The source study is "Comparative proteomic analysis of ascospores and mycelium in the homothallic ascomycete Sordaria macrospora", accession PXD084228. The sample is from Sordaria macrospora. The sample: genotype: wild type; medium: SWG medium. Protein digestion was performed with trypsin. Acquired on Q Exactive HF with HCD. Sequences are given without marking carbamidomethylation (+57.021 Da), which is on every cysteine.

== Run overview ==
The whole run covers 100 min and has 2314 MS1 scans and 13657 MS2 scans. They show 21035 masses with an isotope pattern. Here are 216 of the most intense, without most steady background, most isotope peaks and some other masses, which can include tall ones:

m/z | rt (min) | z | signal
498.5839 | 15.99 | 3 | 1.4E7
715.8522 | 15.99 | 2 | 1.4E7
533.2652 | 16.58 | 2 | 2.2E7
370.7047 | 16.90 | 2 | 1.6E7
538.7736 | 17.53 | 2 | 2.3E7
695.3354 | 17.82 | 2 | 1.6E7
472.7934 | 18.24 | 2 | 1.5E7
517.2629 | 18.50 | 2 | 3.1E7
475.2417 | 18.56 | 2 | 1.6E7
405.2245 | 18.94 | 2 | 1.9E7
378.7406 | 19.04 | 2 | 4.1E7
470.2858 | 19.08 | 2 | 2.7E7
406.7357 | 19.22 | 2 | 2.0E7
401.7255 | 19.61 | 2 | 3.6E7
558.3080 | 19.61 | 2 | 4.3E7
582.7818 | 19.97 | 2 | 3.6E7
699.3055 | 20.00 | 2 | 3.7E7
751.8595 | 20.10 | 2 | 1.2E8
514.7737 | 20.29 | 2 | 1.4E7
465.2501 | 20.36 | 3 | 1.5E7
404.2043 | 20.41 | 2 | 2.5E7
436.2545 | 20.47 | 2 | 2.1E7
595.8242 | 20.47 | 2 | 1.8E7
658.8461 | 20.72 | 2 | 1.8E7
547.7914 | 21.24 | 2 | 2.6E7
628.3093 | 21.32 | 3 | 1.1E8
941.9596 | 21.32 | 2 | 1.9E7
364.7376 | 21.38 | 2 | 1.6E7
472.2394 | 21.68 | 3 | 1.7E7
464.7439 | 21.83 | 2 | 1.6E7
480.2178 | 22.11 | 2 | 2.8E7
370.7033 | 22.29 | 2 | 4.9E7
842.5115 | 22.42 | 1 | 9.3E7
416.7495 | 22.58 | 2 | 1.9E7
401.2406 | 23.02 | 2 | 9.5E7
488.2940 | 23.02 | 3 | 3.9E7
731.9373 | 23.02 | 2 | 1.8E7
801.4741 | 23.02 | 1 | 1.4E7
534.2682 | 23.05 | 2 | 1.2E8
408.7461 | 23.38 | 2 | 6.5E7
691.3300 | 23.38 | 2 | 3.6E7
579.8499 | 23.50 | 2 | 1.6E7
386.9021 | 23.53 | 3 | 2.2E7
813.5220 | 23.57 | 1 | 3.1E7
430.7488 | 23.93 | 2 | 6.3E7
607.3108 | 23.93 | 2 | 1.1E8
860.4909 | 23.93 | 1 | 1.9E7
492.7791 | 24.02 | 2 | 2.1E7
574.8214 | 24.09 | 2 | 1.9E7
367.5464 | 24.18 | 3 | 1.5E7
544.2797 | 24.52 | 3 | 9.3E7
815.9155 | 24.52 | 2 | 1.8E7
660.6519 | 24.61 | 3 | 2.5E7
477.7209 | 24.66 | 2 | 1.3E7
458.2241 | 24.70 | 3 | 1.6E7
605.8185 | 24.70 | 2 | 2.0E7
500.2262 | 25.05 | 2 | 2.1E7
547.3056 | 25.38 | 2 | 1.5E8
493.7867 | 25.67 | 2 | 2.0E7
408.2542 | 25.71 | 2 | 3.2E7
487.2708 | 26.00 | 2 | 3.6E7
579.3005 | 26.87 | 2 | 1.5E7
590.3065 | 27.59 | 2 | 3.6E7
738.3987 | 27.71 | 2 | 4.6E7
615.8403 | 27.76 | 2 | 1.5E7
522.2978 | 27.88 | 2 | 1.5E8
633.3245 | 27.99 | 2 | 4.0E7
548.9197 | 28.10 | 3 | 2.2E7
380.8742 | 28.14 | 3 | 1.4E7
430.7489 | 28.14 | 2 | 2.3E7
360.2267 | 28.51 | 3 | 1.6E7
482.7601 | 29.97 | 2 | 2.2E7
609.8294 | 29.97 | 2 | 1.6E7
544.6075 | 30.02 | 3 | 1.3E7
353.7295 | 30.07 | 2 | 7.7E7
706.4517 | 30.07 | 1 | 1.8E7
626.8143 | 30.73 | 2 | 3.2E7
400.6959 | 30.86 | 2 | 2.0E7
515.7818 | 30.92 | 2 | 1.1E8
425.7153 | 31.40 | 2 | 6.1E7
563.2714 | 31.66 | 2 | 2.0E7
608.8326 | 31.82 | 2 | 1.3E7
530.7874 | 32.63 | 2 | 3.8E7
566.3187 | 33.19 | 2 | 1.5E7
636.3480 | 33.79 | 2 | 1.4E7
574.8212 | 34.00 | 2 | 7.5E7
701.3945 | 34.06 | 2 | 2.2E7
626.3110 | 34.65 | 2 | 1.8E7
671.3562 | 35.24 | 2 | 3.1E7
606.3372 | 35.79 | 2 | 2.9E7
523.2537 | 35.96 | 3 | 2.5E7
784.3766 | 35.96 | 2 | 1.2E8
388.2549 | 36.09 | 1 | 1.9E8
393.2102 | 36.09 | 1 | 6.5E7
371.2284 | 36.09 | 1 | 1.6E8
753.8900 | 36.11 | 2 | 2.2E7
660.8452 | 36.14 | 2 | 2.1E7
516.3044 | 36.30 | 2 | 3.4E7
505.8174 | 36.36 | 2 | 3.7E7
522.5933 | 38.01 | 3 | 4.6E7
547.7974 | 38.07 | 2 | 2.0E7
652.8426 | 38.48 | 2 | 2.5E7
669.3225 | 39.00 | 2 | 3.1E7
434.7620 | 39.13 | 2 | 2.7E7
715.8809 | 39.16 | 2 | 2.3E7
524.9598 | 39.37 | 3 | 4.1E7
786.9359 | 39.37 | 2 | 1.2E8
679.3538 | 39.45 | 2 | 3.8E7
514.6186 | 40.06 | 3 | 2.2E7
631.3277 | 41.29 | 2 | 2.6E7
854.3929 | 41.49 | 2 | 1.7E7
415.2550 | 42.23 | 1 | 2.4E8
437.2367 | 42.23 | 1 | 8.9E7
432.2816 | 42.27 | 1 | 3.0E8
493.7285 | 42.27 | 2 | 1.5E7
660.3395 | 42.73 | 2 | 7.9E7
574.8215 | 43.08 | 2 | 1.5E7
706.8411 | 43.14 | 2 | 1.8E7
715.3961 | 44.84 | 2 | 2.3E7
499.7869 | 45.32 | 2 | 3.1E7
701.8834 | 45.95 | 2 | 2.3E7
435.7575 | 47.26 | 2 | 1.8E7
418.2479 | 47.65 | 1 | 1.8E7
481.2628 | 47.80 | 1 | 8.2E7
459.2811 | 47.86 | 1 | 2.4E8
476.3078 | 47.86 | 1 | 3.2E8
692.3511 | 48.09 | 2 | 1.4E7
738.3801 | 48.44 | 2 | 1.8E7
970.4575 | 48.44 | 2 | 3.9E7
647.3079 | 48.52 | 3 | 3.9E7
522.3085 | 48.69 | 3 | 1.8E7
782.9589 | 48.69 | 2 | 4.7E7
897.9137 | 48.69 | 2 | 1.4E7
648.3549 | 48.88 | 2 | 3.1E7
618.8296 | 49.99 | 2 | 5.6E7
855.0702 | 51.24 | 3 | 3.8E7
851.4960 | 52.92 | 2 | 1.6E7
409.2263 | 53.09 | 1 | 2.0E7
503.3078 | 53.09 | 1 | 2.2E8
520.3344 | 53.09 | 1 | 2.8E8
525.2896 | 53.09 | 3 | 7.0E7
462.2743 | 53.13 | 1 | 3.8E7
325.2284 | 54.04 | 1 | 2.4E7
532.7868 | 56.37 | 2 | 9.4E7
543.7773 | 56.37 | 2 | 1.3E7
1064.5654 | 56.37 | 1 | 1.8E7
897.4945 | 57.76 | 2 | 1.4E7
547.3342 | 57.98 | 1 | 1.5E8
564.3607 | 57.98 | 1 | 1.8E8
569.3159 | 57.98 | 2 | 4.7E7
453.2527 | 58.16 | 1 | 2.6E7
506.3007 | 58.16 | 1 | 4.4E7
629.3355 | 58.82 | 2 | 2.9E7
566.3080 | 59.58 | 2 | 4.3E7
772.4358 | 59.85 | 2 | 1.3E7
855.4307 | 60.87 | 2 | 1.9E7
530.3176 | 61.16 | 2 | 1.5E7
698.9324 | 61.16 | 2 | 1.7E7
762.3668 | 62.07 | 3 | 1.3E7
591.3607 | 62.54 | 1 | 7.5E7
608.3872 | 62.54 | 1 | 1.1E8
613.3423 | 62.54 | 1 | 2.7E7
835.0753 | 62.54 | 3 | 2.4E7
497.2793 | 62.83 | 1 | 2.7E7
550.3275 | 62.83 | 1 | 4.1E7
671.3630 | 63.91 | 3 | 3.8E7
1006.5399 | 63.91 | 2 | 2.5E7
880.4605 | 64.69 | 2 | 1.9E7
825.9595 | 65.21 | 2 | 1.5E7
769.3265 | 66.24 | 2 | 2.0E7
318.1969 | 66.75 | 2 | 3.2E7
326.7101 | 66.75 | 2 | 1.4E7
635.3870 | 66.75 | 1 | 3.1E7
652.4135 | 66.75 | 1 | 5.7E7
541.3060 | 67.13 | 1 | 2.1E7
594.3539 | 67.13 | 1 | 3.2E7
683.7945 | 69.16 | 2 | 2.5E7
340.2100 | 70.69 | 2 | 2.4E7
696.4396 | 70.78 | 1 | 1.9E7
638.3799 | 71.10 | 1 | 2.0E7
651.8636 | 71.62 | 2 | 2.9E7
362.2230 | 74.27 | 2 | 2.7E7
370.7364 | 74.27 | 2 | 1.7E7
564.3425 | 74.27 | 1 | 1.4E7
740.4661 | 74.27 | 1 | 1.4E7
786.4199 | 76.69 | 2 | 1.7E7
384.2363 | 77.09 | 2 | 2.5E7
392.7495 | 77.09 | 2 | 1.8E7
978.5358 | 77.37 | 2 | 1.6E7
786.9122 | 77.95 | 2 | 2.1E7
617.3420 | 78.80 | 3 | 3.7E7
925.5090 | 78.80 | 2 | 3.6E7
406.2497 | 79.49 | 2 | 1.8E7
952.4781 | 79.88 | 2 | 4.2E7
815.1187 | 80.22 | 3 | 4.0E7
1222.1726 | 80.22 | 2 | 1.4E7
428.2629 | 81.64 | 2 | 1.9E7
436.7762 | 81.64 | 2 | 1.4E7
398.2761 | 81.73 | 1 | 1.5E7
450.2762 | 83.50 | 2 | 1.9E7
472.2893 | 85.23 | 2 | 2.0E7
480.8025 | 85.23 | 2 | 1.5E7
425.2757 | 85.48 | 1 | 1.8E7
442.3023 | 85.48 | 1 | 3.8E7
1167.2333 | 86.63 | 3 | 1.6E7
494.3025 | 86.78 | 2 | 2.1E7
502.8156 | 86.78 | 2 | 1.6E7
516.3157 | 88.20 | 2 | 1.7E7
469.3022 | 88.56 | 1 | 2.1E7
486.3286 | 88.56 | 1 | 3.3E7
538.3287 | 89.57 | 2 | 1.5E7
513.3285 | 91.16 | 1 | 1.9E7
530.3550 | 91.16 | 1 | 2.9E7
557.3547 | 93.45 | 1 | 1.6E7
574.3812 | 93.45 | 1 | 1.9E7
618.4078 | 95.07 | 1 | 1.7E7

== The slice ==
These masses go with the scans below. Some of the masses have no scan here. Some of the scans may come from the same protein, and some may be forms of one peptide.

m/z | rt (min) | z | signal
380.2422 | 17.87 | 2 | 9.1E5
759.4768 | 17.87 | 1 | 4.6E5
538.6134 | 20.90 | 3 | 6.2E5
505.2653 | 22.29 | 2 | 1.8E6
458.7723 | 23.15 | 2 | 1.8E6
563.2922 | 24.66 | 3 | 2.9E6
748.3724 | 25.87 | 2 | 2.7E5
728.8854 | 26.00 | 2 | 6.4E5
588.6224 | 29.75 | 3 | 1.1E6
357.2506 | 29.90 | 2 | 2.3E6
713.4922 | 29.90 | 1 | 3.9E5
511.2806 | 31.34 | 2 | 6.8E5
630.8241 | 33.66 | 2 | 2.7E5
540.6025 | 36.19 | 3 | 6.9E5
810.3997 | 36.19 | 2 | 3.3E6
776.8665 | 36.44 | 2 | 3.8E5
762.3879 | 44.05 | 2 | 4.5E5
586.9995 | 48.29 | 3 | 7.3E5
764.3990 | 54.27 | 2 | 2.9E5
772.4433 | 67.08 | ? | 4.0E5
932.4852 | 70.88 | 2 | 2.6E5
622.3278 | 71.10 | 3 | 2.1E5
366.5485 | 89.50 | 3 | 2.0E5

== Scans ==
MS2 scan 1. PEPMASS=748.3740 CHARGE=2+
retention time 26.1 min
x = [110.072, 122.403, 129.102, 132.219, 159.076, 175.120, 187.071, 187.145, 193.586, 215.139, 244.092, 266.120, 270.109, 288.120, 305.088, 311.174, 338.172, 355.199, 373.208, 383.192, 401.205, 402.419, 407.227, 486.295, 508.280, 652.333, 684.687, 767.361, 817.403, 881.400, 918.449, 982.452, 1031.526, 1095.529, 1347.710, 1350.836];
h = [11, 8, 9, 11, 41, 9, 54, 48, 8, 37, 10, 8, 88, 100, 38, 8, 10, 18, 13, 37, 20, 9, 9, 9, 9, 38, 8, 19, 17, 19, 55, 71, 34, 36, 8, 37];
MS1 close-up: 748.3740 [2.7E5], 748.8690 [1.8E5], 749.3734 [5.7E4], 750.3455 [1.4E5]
Best match: GETIITNDGSTM[Oxidation]LK
Confidence in the match: 0.99
Source protein: T-complex protein 1 subunit delta (SMACR_00605, A0A8S8ZHD3)
What each peak is:
288.120,b3+
270.109,b3-H2O+
982.452,y9+
918.449,y9-CH4SO+
187.071,b2+
187.145,int(TI-CO)
159.076,a2+
652.333,y6+
383.192,b4-H2O+
215.139,int(TI)
1095.529,y10+
401.205,b4+
767.361,y7+
881.400,y8+
817.403,y8-CH4SO+
373.208,a4+
508.280,y4+
407.227,y3+
129.102,y1-H2O+

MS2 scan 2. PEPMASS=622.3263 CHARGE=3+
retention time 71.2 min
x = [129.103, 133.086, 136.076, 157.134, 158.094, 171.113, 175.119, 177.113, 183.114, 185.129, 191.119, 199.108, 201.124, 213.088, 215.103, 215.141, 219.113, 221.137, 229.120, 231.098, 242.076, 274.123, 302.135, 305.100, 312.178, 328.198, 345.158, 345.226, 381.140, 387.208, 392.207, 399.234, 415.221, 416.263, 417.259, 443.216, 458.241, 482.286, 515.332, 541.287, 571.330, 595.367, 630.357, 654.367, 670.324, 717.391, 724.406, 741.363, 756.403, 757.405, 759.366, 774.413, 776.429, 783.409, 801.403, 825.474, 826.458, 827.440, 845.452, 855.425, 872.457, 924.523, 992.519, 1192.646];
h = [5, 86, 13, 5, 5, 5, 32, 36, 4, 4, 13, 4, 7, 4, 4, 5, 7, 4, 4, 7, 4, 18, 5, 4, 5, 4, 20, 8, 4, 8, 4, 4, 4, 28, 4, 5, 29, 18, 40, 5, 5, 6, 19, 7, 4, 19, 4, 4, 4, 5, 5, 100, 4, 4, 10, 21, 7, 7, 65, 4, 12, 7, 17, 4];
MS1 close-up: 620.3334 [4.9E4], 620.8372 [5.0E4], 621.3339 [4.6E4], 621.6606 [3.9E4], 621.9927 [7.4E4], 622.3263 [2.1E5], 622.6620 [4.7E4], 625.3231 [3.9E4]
Best match: ICLAITEAFAGSDVAGLR picked at isotope +1
Confidence in the match: 0.99
Source protein: Cytochrome b5 heme-binding domain-containing protein (SMACR_05553, A0A8S9A050)
What each peak is:
774.413,y8+
845.452,y9+
515.332,y5+
175.119,y1+
458.241,b4+
416.263,y4+
345.158,int(CLA)
717.391,y7+
630.357,y6+
274.123,b2+
992.519,y10+
191.119,int(AF-CO)
872.457,b8+
345.226,y3+
387.208,b3+
219.113,int(AF)
231.098,int(TE)
827.440,y9-H2O+
654.367,b6-H2O+
757.405,y8-H2O+ iso1
158.094,y1-NH3+
157.134,int(LA-CO)
571.330,b5+
215.141,int(IT)
302.135,int(TEA)
171.113,int(VA)
328.198,y3-NH3+
215.103,int(DV)
213.088,int(TE-H2O)
756.403,y8-H2O+
399.234,y4-NH3+
415.221,int(AITE)
783.409,b7-H2O+
185.129,int(LA)

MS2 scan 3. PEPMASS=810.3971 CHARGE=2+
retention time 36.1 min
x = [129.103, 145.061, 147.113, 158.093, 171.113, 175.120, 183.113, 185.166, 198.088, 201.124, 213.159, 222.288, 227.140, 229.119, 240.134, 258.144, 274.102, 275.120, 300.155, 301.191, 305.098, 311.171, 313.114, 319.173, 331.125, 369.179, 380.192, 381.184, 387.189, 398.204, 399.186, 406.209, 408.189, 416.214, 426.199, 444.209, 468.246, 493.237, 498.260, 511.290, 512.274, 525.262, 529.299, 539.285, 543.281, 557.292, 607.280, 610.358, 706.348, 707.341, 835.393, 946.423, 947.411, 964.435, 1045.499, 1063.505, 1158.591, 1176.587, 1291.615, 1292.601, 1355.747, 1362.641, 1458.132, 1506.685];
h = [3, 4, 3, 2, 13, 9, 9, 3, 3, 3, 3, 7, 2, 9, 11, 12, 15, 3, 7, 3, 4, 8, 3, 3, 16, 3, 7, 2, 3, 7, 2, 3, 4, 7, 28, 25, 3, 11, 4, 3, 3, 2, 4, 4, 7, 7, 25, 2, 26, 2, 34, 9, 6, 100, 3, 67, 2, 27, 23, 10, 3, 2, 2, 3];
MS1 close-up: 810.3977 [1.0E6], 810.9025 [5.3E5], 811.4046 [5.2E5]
Best match: LGSADLVEEVNSSGSR
Confidence in the match: 0.99
Source protein: T-complex protein 1 subunit delta (SMACR_00605, A0A8S8ZHD3)
What each peak is:
964.435,y9+
1063.505,y10+
835.393,y8+
426.199,b5-H2O+
1176.587,y11+
706.348,y7+
444.209,b5+
607.280,y6+
1291.615,y12+
331.125,int(GSAD)
274.102,int(SAD)
171.113,b2+
258.144,b3+
240.134,b3-H2O+
493.237,y5+
946.423,y9-H2O+
229.119,int(DL)
175.120,y1+
311.171,b4-H2O+
557.292,b6+
416.214,a5+
300.155,int(ADL)
947.411,y9-NH3+
539.285,b6-H2O+
145.061,int(GS)
529.299,a6+
185.166,int(LV-CO)
406.209,y4+
319.173,y3+
213.159,int(LV)
1045.499,y10-H2O+
387.189,int(SADL)
201.124,int(DL-CO)
1362.641,y13+
158.093,y1-NH3+

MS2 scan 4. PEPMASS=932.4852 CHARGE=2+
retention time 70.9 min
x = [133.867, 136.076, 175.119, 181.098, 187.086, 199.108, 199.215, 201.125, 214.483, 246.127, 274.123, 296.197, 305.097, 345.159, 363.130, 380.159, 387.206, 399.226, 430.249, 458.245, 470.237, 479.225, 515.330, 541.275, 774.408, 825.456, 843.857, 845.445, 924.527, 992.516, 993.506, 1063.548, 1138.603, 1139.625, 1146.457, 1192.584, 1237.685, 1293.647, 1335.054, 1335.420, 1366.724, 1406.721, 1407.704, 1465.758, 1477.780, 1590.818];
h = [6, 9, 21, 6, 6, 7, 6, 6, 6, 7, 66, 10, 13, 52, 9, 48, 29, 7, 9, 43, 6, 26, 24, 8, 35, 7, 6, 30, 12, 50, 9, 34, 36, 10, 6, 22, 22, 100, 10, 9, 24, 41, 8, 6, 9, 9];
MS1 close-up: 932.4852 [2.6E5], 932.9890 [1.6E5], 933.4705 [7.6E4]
Best match: ICLAITEAFAGSDVAGLR
Confidence in the match: 0.99
Source protein: Cytochrome b5 heme-binding domain-containing protein (SMACR_05553, A0A8S9A050)
What each peak is:
1293.647,y13+
274.123,b2+
345.159,int(CLA)
992.516,y10+
458.245,b4+
1406.721,y14+
774.408,y8+
1063.548,y11+
845.445,y9+
387.206,b3+
515.330,y5+
1192.584,y12+
175.119,y1+
1590.818,y16+
1477.780,y15+
430.249,a4+
246.127,a2+

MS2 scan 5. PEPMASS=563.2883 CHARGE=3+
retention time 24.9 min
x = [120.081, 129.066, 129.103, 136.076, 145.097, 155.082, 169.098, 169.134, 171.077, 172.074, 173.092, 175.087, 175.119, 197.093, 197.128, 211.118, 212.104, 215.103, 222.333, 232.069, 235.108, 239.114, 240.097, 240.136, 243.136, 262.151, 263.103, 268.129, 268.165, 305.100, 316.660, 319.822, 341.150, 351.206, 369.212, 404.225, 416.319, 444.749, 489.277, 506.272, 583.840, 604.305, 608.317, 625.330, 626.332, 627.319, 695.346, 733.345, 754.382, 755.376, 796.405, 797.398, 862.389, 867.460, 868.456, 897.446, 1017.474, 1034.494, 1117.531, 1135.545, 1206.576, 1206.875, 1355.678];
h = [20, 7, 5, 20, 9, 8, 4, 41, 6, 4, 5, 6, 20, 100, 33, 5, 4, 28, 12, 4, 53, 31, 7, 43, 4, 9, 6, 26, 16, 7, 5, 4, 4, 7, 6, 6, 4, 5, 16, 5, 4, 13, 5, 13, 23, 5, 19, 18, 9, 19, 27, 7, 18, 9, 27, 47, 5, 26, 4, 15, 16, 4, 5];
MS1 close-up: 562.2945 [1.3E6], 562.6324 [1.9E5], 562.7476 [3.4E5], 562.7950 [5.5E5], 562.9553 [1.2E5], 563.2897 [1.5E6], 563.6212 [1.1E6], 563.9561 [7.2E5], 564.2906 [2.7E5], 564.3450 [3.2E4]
Best match: [Acetyl]-ATAPVATHTTSNATFR
Confidence in the match: 0.99
Source protein: T-complex protein 1 subunit delta (SMACR_00605, A0A8S8ZHD3)
What each peak is:
197.093,b2-H2O+
897.446,y8+
215.103,b2+
796.405,y7+
268.129,b3-H2O+
1034.494,y9+
120.081,F immonium
175.119,y1+
695.346,y6+
268.165,int(APV)
1206.576,y11+
1135.545,y10+
369.212,int(TAPV)
506.272,int(PVATH)
1017.474,y9-NH3+
608.317,y5+
1117.531,y10-H2O+

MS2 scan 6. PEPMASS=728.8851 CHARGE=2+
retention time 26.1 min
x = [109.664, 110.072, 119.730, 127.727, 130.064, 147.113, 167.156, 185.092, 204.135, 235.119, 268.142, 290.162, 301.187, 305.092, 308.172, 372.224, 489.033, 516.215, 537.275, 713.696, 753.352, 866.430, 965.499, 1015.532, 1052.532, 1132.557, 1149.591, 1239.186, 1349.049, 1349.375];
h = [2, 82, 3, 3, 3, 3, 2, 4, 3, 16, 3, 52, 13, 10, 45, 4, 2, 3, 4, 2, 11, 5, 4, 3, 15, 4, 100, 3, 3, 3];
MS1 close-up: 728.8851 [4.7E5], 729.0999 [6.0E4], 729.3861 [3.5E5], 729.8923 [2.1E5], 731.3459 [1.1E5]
Best match: GIHPSVISESFQR
Confidence in the match: 0.99
Source protein: T-complex protein 1 subunit delta (SMACR_00605, A0A8S8ZHD3)
What each peak is:
1149.591,y10+
110.072,H immonium
290.162,b3-H2O+
308.172,b3+
235.119,int(HP)
1052.532,y9+
753.352,y6+
866.430,y7+
1132.557,y10-NH3+
537.275,y4+
185.092,int(PS)
965.499,y8+

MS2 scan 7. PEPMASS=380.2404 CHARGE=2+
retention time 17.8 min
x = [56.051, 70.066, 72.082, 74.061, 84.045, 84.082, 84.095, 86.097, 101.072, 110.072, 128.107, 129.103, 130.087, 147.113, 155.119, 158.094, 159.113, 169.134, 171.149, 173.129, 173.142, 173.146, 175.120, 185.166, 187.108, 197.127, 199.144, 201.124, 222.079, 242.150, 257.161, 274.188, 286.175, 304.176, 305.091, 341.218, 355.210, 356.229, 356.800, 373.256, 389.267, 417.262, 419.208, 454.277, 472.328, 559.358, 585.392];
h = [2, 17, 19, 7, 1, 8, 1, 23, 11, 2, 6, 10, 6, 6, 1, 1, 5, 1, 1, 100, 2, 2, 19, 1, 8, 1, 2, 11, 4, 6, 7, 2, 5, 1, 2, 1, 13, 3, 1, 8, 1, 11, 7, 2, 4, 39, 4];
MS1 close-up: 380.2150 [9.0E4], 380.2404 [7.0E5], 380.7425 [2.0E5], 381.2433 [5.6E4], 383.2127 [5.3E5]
Best match: TVSVVVR
Confidence in the match: 0.99
Source protein: T-complex protein 1 subunit delta (SMACR_00605, A0A8S8ZHD3)
What each peak is:
173.129,a2+
559.358,y5+
175.120,y1+
72.082,V immonium
201.124,b2+
187.108,int(VS)
373.256,y3+
74.061,a1+
257.161,y2-NH3+
286.175,int(VSV)
159.113,int(VS-CO)
472.328,y4+
356.229,y3-NH3+
199.144,int(VV)
274.188,y2+
158.094,y1-NH3+
171.149,int(VV-CO)

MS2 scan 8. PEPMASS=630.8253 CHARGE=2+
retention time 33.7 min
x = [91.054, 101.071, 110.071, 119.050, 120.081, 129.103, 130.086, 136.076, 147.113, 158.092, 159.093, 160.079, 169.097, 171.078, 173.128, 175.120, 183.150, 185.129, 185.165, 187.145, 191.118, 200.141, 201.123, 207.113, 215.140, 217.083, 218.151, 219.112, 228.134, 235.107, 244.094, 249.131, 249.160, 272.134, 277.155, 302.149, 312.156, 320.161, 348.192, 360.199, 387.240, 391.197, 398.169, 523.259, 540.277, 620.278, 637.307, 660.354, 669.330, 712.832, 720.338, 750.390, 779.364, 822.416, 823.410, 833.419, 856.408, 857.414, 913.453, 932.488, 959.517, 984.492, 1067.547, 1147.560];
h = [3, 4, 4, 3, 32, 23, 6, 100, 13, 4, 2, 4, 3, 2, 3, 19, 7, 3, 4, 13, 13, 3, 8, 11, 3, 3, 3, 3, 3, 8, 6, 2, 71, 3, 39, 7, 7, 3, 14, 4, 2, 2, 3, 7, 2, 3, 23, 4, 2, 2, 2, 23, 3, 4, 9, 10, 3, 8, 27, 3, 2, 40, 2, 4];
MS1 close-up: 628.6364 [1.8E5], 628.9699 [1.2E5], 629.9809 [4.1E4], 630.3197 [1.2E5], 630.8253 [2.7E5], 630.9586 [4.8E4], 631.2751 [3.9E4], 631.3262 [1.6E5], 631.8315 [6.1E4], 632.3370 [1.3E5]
Best match: LYAYINYANR
Confidence in the match: 0.99
Source protein: FAD-binding PCMH-type domain-containing protein (SMACR_00519, A0A8S8ZZI6)
What each peak is:
136.076,Y immonium
249.160,a2+
984.492,y8+
277.155,b2+
913.453,y7+
637.307,y5+
750.390,y6+
175.120,y1+
348.192,b3+
207.113,int(YA-CO)
235.107,int(YA)
523.259,y4+
158.092,y1-NH3+
360.199,y3+
1147.560,y9+
272.134,y2-NH3+
228.134,int(IN)
200.141,int(IN-CO)
398.169,int(YAY)
620.278,y5-NH3+
391.197,int(YIN)

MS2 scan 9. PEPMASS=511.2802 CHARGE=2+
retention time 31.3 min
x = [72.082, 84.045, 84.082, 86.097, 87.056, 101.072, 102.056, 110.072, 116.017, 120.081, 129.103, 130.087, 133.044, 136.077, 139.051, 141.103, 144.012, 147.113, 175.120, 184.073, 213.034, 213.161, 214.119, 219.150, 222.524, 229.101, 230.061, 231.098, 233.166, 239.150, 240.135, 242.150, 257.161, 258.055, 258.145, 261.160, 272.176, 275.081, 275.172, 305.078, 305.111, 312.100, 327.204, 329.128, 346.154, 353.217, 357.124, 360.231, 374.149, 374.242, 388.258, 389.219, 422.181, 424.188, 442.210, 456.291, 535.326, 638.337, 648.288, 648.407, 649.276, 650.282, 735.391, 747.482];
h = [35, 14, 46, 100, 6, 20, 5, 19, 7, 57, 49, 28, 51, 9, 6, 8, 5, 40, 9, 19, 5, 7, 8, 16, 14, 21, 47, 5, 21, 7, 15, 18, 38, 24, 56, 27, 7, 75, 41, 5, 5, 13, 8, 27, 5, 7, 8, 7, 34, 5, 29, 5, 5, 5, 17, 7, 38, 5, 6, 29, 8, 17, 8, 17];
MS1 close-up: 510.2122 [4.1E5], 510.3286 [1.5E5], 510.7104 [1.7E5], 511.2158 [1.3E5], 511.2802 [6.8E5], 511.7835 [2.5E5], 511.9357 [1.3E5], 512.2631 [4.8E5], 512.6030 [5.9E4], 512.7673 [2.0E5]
Best match: CNVLFIQK
Confidence in the match: 0.99
Source protein: T-complex protein 1 subunit delta (SMACR_00605, A0A8S8ZHD3)
What each peak is:
86.097,L/I immonium
275.081,b2+
120.081,F immonium
258.145,y2-NH3+
133.044,a1+
129.103,y1-H2O+
84.082,K-NH3 immonium
275.172,y2+
147.113,y1+
257.161,y2-H2O+
535.326,y4+
72.082,V immonium
374.149,b3+
648.407,y5+
388.258,y3+
130.087,y1-NH3+
261.160,int(LF)
258.055,b2-NH3+
233.166,int(LF-CO)
101.072,Q immonium
242.150,int(IQ)
747.482,y6+
84.045,Q-NH3 immonium
357.124,b3-NH3+
327.204,int(NVL)
214.119,int(NV)
360.231,int(VLF)
213.161,int(VL)
87.056,N immonium
346.154,a3+
389.219,int(FIQ)
374.242,y6++

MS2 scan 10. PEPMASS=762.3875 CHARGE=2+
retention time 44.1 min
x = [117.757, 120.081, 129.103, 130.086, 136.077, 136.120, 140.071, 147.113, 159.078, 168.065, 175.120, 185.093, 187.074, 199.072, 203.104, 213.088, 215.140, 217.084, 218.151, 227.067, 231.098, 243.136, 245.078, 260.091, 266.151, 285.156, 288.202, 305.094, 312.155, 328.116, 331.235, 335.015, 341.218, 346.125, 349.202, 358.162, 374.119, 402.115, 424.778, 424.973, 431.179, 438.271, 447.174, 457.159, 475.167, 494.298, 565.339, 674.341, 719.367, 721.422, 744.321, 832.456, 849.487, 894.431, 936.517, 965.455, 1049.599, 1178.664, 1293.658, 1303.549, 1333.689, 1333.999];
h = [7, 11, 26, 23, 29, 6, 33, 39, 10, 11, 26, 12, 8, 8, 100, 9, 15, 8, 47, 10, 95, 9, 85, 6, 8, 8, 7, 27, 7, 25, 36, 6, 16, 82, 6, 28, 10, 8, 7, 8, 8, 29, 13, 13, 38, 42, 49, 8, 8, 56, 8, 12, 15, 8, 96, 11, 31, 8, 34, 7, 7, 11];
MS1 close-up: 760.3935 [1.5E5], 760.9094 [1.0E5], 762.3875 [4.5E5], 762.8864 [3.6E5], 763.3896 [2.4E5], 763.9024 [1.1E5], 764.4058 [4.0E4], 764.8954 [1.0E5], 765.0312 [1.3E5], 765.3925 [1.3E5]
Best match: TEDELSQGVAYLAK
Confidence in the match: 0.99
Source protein: FAD-binding PCMH-type domain-containing protein (SMACR_00519, A0A8S8ZZI6)
What each peak is:
203.104,a2+
936.517,y9+
231.098,b2+
245.078,int(ED)
346.125,b3+
721.422,y7+
565.339,y5+
218.151,y2+
494.298,y4+
147.113,y1+
475.167,b4+
331.235,y3+
1293.658,y12+
1049.599,y10+
136.077,Y immonium
358.162,int(DEL)
129.103,y1-H2O+
328.116,b3-H2O+
130.086,y1-NH3+
215.140,int(EL-CO)
849.487,y8+
447.174,a4+
457.159,b4-H2O+
832.456,y8-NH3+
227.067,int(ED-H2O)
374.119,int(EDE)
243.136,int(EL)
213.088,b2-H2O+
217.084,int(ED-CO)
285.156,int(QGV)

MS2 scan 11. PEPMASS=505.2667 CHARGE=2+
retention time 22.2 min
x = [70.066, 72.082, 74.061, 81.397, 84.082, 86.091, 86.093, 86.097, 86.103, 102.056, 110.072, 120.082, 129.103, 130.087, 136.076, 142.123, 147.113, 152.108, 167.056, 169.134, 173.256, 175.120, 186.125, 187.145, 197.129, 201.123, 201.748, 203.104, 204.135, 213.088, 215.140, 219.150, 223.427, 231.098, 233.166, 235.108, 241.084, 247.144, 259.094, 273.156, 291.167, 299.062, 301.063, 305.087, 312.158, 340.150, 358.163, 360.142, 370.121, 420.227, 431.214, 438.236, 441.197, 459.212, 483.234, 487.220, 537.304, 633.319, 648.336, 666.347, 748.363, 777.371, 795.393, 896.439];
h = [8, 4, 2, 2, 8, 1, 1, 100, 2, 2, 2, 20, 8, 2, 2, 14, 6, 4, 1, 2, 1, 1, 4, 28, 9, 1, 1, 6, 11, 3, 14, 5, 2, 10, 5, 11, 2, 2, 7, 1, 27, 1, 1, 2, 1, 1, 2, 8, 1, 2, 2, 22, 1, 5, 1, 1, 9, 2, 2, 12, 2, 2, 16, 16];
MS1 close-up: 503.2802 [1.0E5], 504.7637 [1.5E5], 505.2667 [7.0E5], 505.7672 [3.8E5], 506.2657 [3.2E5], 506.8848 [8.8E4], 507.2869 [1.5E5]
Best match: ITEEVFSGK
Confidence in the match: 0.99
Source protein: Cytochrome b5 heme-binding domain-containing protein (SMACR_05553, A0A8S9A050)
What each peak is:
86.097,L/I immonium
187.145,a2+
291.167,y3+
438.236,y4+
120.082,F immonium
795.393,y7+
896.439,y8+
215.140,b2+
666.347,y6+
204.135,y2+
235.108,int(FS)
231.098,int(TE)
197.129,b2-H2O+
537.304,y5+
360.142,int(TEE)
84.082,K-NH3 immonium
129.103,y1-H2O+
259.094,int(EE)
147.113,y1+
203.104,int(TE-CO)
459.212,int(TEEV)
219.150,int(VF-CO)
186.125,y2-H2O+
72.082,V immonium
213.088,int(TE-H2O)
130.087,y1-NH3+
358.163,int(EEV)
102.056,E immonium
648.336,y6-H2O+
74.061,T immonium
247.144,int(VF)
420.227,y4-H2O+
241.084,int(EE-H2O)
340.150,int(EEV-H2O)
273.156,y3-H2O+

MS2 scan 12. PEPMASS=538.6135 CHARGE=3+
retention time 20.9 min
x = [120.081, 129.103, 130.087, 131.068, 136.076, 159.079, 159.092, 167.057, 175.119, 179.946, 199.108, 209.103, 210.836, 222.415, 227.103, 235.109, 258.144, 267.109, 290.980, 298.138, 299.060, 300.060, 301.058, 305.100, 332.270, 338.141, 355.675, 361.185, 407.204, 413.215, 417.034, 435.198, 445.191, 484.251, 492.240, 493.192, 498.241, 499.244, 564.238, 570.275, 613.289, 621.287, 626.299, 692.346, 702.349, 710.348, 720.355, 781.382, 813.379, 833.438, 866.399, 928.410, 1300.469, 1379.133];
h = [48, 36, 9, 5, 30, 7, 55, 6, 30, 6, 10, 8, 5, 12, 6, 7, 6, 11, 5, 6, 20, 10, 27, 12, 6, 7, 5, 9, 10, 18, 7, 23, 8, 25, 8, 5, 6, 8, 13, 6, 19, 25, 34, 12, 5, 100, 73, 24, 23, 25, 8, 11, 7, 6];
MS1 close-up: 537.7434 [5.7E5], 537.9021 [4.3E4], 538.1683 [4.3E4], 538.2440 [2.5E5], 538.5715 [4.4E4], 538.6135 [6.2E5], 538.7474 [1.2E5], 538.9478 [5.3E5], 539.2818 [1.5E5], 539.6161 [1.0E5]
Best match: KFTDEVLAPEAHEK
Confidence in the match: 0.99
Source protein: Cytochrome b5 heme-binding domain-containing protein (SMACR_05553, A0A8S9A050)
What each peak is:
710.348,y6+
720.355,b6+
120.081,F immonium
129.103,y1-H2O+
833.438,b7+
484.251,y4+
621.287,b5+
781.382,y7+
435.198,int(PEAH)
613.289,y5+
413.215,y3+
564.238,int(PEAHE)
267.109,int(HE)
199.108,int(PE-CO)
130.087,y1-NH3+
492.240,b4+
445.191,int(TDEV)
209.103,int(AH)
298.138,int(APE)
227.103,int(PE)
258.144,y2-H2O+
702.349,b6-H2O+
493.192,int(FTDE)
355.675,y6++

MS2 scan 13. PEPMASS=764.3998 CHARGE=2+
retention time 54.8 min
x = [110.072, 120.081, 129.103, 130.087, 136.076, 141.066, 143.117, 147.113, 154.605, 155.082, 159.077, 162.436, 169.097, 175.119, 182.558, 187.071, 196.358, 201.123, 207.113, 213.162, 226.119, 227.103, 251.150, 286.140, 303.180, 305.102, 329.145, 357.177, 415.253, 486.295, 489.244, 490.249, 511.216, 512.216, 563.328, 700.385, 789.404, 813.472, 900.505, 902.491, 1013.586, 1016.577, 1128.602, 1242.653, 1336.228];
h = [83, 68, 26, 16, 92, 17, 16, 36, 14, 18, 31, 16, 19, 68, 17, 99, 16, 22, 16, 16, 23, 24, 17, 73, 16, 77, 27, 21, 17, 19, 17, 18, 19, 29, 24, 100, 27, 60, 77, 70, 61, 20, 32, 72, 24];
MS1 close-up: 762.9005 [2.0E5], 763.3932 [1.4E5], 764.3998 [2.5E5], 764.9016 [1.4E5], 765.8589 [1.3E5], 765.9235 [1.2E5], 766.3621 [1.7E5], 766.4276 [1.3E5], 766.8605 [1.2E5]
Best match: DAVNDLSLHFLQR
Confidence in the match: 0.99
Source protein: T-complex protein 1 subunit delta (SMACR_00605, A0A8S8ZHD3)
What each peak is:
700.385,y5+
187.071,b2+
110.072,H immonium
900.505,y7+
286.140,b3+
1242.653,y10+
120.081,F immonium
175.119,y1+
1013.586,y8+
813.472,y6+
1128.602,y9+
159.077,a2+
329.145,int(VND)
563.328,y4+
201.123,int(LS)
251.150,int(LH)
303.180,y2+

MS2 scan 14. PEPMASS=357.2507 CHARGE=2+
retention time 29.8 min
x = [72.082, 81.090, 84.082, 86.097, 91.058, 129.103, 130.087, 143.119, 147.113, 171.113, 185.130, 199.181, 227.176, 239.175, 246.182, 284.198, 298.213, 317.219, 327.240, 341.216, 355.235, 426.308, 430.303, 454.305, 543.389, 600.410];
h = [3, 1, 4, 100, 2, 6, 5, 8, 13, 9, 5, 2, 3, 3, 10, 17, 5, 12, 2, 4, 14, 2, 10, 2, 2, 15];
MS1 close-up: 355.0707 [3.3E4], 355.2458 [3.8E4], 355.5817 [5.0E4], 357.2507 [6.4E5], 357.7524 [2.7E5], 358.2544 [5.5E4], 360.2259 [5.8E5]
Best match: LGILAVK
Confidence in the match: 0.99
Source protein: T-complex protein 1 subunit delta (SMACR_00605, A0A8S8ZHD3)
What each peak is:
86.097,L/I immonium
284.198,b3+
600.410,y6+
355.235,int(GILA)
147.113,y1+
317.219,y3+
430.303,y4+
246.182,y2+
171.113,b2+
143.119,a2+
129.103,y1-H2O+
185.130,int(LA)
298.213,int(ILA)
130.087,y1-NH3+
84.082,K-NH3 immonium
227.176,int(IL)
72.082,V immonium
543.389,y5+
199.181,int(IL-CO)

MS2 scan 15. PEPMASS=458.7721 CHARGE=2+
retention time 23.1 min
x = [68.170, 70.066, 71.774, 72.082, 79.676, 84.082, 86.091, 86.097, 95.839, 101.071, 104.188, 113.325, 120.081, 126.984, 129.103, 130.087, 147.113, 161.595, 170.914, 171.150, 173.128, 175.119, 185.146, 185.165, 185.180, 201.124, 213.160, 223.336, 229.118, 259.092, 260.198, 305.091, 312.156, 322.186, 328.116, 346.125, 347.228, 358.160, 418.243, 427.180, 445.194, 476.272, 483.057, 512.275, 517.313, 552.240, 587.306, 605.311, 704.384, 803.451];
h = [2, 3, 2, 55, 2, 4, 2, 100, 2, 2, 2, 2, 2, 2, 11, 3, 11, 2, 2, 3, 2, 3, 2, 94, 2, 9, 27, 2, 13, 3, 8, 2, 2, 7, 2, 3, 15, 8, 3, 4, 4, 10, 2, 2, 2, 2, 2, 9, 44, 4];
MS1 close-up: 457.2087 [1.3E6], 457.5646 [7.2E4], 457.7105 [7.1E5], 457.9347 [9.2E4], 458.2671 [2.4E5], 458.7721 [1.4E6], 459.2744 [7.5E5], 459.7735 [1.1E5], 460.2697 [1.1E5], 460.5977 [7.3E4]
Best match: LVVEESLK
Confidence in the match: 0.99
Source protein: Cytochrome b5 heme-binding domain-containing protein (SMACR_05553, A0A8S9A050)
What each peak is:
86.097,L/I immonium
185.165,a2+
72.082,V immonium
704.384,y6+
213.160,b2+
347.228,y3+
229.118,int(VE)
129.103,y1-H2O+
147.113,y1+
476.272,y4+
605.311,y5+
201.124,int(SL)
260.198,y2+
358.160,int(VEE)
803.451,y7+
84.082,K-NH3 immonium
445.194,int(VEES)
259.092,int(EE)
346.125,int(EES)
130.087,y1-NH3+
587.306,y5-H2O+
328.116,int(EES-H2O)
173.128,int(SL-CO)

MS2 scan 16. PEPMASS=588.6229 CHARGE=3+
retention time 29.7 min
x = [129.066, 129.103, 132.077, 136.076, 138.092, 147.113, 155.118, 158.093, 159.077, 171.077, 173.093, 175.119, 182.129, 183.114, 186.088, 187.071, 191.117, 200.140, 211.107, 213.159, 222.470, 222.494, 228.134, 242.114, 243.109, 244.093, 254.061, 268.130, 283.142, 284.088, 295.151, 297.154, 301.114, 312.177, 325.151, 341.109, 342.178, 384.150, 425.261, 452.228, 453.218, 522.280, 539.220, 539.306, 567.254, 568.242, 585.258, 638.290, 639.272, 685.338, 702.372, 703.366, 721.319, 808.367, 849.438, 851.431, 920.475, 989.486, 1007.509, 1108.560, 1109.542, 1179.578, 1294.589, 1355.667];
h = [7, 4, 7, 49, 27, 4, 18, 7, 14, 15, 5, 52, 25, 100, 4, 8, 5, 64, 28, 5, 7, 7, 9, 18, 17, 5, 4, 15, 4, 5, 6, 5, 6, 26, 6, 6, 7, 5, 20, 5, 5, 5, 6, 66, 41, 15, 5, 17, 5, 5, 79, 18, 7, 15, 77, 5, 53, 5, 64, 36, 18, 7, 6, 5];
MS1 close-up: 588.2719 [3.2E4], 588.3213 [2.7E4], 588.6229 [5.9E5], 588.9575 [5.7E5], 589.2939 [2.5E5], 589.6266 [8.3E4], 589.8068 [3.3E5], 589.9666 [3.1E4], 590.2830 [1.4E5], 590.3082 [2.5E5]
Best match: QVGGQDATSAFYNLHR
Confidence in the match: 0.99
Source protein: Cytochrome b5 heme-binding domain-containing protein (SMACR_05553, A0A8S9A050)
What each peak is:
702.372,y5+
849.438,y6+
539.306,y4+
200.140,a2+
1007.509,y8+
920.475,y7+
175.119,y1+
136.076,Y immonium
567.254,b6-H2O+
1108.560,y9+
211.107,b2-NH3+
312.177,y2+
425.261,y3+
243.109,int(GGQ)
638.290,b7-H2O+
268.130,b3-NH3+
568.242,b6-NH3+
159.077,int(SA)
228.134,b2+
187.071,int(DA)
1179.578,y10+
342.178,b4+
158.093,y1-NH3+
295.151,y2-NH3+
301.114,int(GQD)
325.151,b4-NH3+
452.228,b5-H2O+
685.338,y5-NH3+
639.272,b7-NH3+
522.280,y4-NH3+
585.258,b6+
244.093,int(QD)
173.093,int(AT)
989.486,y8-H2O+
186.088,int(GQ)

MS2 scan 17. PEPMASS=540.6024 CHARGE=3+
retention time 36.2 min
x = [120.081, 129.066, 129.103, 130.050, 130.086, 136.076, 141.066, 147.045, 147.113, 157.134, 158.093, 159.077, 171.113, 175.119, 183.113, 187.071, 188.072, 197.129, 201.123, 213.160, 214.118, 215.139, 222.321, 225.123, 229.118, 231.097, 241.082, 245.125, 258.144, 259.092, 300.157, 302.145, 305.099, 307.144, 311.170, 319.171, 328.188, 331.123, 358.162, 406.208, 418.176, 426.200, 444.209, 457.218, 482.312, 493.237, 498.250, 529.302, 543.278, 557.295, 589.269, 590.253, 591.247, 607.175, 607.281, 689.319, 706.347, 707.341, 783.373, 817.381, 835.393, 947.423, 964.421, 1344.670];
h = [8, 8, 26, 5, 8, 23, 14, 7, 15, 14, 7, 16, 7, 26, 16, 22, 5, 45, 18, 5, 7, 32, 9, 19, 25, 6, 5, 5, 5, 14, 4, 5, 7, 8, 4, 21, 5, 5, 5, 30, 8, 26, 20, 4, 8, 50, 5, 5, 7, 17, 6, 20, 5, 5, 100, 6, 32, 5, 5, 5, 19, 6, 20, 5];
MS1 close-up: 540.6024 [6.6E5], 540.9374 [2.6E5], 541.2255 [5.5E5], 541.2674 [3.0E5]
The same neutral mass as scan 3, at another charge and at about the same time. Recurring here: that scan's y1+, y3+, y4+, y5+, y6+, y7+, y8+ and y9+.
Best match: LGSADLVEEVNSSGSR
Confidence in the match: 0.99
Source protein: T-complex protein 1 subunit delta (SMACR_00605, A0A8S8ZHD3)
What each peak is:
607.281,y6+
493.237,y5+
706.347,y7+
406.208,y4+
175.119,y1+
426.200,b5-H2O+
229.118,int(DL)
187.071,int(AD)
319.171,y3+
444.209,b5+
590.253,y6-NH3+
964.421,y9+
835.393,y8+
201.123,int(DL-CO)
557.295,b6+
159.077,int(SA)
141.066,int(SA-H2O)
259.092,int(EE)
158.093,y1-NH3+
171.113,b2+
214.118,int(VN)
589.269,y6-H2O+
231.097,int(EE-CO)
689.319,y7-NH3+
358.162,int(VEE)
817.381,y8-H2O+
258.144,b3+
213.160,int(LV)
529.302,a6+
241.082,int(EE-H2O)
302.145,y3-NH3+
331.123,int(GSAD)
245.125,y2-NH3+
328.188,int(DLV)
311.170,b4-H2O+
300.157,int(ADL)

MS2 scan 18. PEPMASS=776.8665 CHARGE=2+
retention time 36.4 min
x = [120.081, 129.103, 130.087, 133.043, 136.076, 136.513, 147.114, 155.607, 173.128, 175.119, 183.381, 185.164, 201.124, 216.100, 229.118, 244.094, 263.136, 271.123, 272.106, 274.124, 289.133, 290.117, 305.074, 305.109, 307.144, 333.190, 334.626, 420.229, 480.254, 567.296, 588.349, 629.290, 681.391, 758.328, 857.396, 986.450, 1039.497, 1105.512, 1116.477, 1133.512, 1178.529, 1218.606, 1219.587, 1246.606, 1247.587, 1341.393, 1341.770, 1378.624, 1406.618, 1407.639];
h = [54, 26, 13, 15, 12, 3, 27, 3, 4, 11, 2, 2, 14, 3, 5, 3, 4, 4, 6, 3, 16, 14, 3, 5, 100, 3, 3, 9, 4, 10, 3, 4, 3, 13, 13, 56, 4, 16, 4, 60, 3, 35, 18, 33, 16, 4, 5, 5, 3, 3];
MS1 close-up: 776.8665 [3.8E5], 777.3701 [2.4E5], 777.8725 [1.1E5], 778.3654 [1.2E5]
Best match: DIERDEVEFICK
Confidence in the match: 0.90
Source protein: T-complex protein 1 subunit delta (SMACR_00605, A0A8S8ZHD3)
What each peak is:
307.144,y2+
1133.512,b9+
986.450,b8+
120.081,F immonium
1218.606,a10+
1246.606,b10+
147.114,y1+
129.103,y1-H2O+
289.133,y2-H2O+
1105.512,a9+
133.043,C(cam) immonium
290.117,y2-NH3+
201.124,a2+
857.396,b7+
130.087,y1-NH3+
758.328,b6+
567.296,y4+
420.229,y3+
229.118,b2+
1378.624,a11+
629.290,b5+
1116.477,b9-NH3+
1406.618,b11+
1178.529,y9-NH3+
274.124,int(IC)

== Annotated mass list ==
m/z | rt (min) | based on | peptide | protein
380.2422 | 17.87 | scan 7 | TVSVVVR | T-complex protein 1 subunit delta (A0A8S8ZHD3)
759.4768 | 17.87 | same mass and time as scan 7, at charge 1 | TVSVVVR | T-complex protein 1 subunit delta (A0A8S8ZHD3)
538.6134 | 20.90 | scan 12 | KFTDEVLAPEAHEK | Cytochrome b5 heme-binding domain-containing protein (A0A8S9A050)
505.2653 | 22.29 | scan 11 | ITEEVFSGK | Cytochrome b5 heme-binding domain-containing protein (A0A8S9A050)
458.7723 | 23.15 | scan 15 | LVVEESLK | Cytochrome b5 heme-binding domain-containing protein (A0A8S9A050)
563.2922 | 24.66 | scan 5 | [Acetyl]-ATAPVATHTTSNATFR | T-complex protein 1 subunit delta (A0A8S8ZHD3)
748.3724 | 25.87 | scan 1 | GETIITNDGSTM[Oxidation]LK | T-complex protein 1 subunit delta (A0A8S8ZHD3)
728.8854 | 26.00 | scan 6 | GIHPSVISESFQR | T-complex protein 1 subunit delta (A0A8S8ZHD3)
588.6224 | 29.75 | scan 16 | QVGGQDATSAFYNLHR | Cytochrome b5 heme-binding domain-containing protein (A0A8S9A050)
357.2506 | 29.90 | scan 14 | LGILAVK | T-complex protein 1 subunit delta (A0A8S8ZHD3)
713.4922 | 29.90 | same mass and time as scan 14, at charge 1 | LGILAVK | T-complex protein 1 subunit delta (A0A8S8ZHD3)
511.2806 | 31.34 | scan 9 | CNVLFIQK | T-complex protein 1 subunit delta (A0A8S8ZHD3)
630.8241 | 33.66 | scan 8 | LYAYINYANR | FAD-binding PCMH-type domain-containing protein (A0A8S8ZZI6)
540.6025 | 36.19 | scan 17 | LGSADLVEEVNSSGSR | T-complex protein 1 subunit delta (A0A8S8ZHD3)
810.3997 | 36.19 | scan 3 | LGSADLVEEVNSSGSR | T-complex protein 1 subunit delta (A0A8S8ZHD3)
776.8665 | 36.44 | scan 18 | DIERDEVEFICK | T-complex protein 1 subunit delta (A0A8S8ZHD3)
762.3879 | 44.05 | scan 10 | TEDELSQGVAYLAK | FAD-binding PCMH-type domain-containing protein (A0A8S8ZZI6)
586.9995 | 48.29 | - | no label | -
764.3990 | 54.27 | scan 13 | DAVNDLSLHFLQR | T-complex protein 1 subunit delta (A0A8S8ZHD3)
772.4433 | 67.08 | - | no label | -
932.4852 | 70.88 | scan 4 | ICLAITEAFAGSDVAGLR | Cytochrome b5 heme-binding domain-containing protein (A0A8S9A050)
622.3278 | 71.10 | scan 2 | ICLAITEAFAGSDVAGLR picked at isotope +1 | Cytochrome b5 heme-binding domain-containing protein (A0A8S9A050)
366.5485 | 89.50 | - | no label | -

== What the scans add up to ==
- Scans 1, 3, 5, 6, 7, 9, 13, 14, 17 and 18: 9 peptides of T-complex protein 1 subunit delta (SMACR_00605, A0A8S8ZHD3). These scans cover residues 2-17, 58-71, 119-131, 289-296, 301-332, 350-365 and 378-384 of its 533 residues.
- Scans 2, 4, 11, 12, 15 and 16: 5 peptides of Cytochrome b5 heme-binding domain-containing protein (SMACR_05553, A0A8S9A050). These scans cover residues 53-68, 131-144, 239-247, 250-267 and 380-387 of its 519 residues.
- Scans 8 and 10: 2 peptides of FAD-binding PCMH-type domain-containing protein (SMACR_00519, A0A8S8ZZI6). These scans cover residues 64-77 and 444-453 of its 519 residues.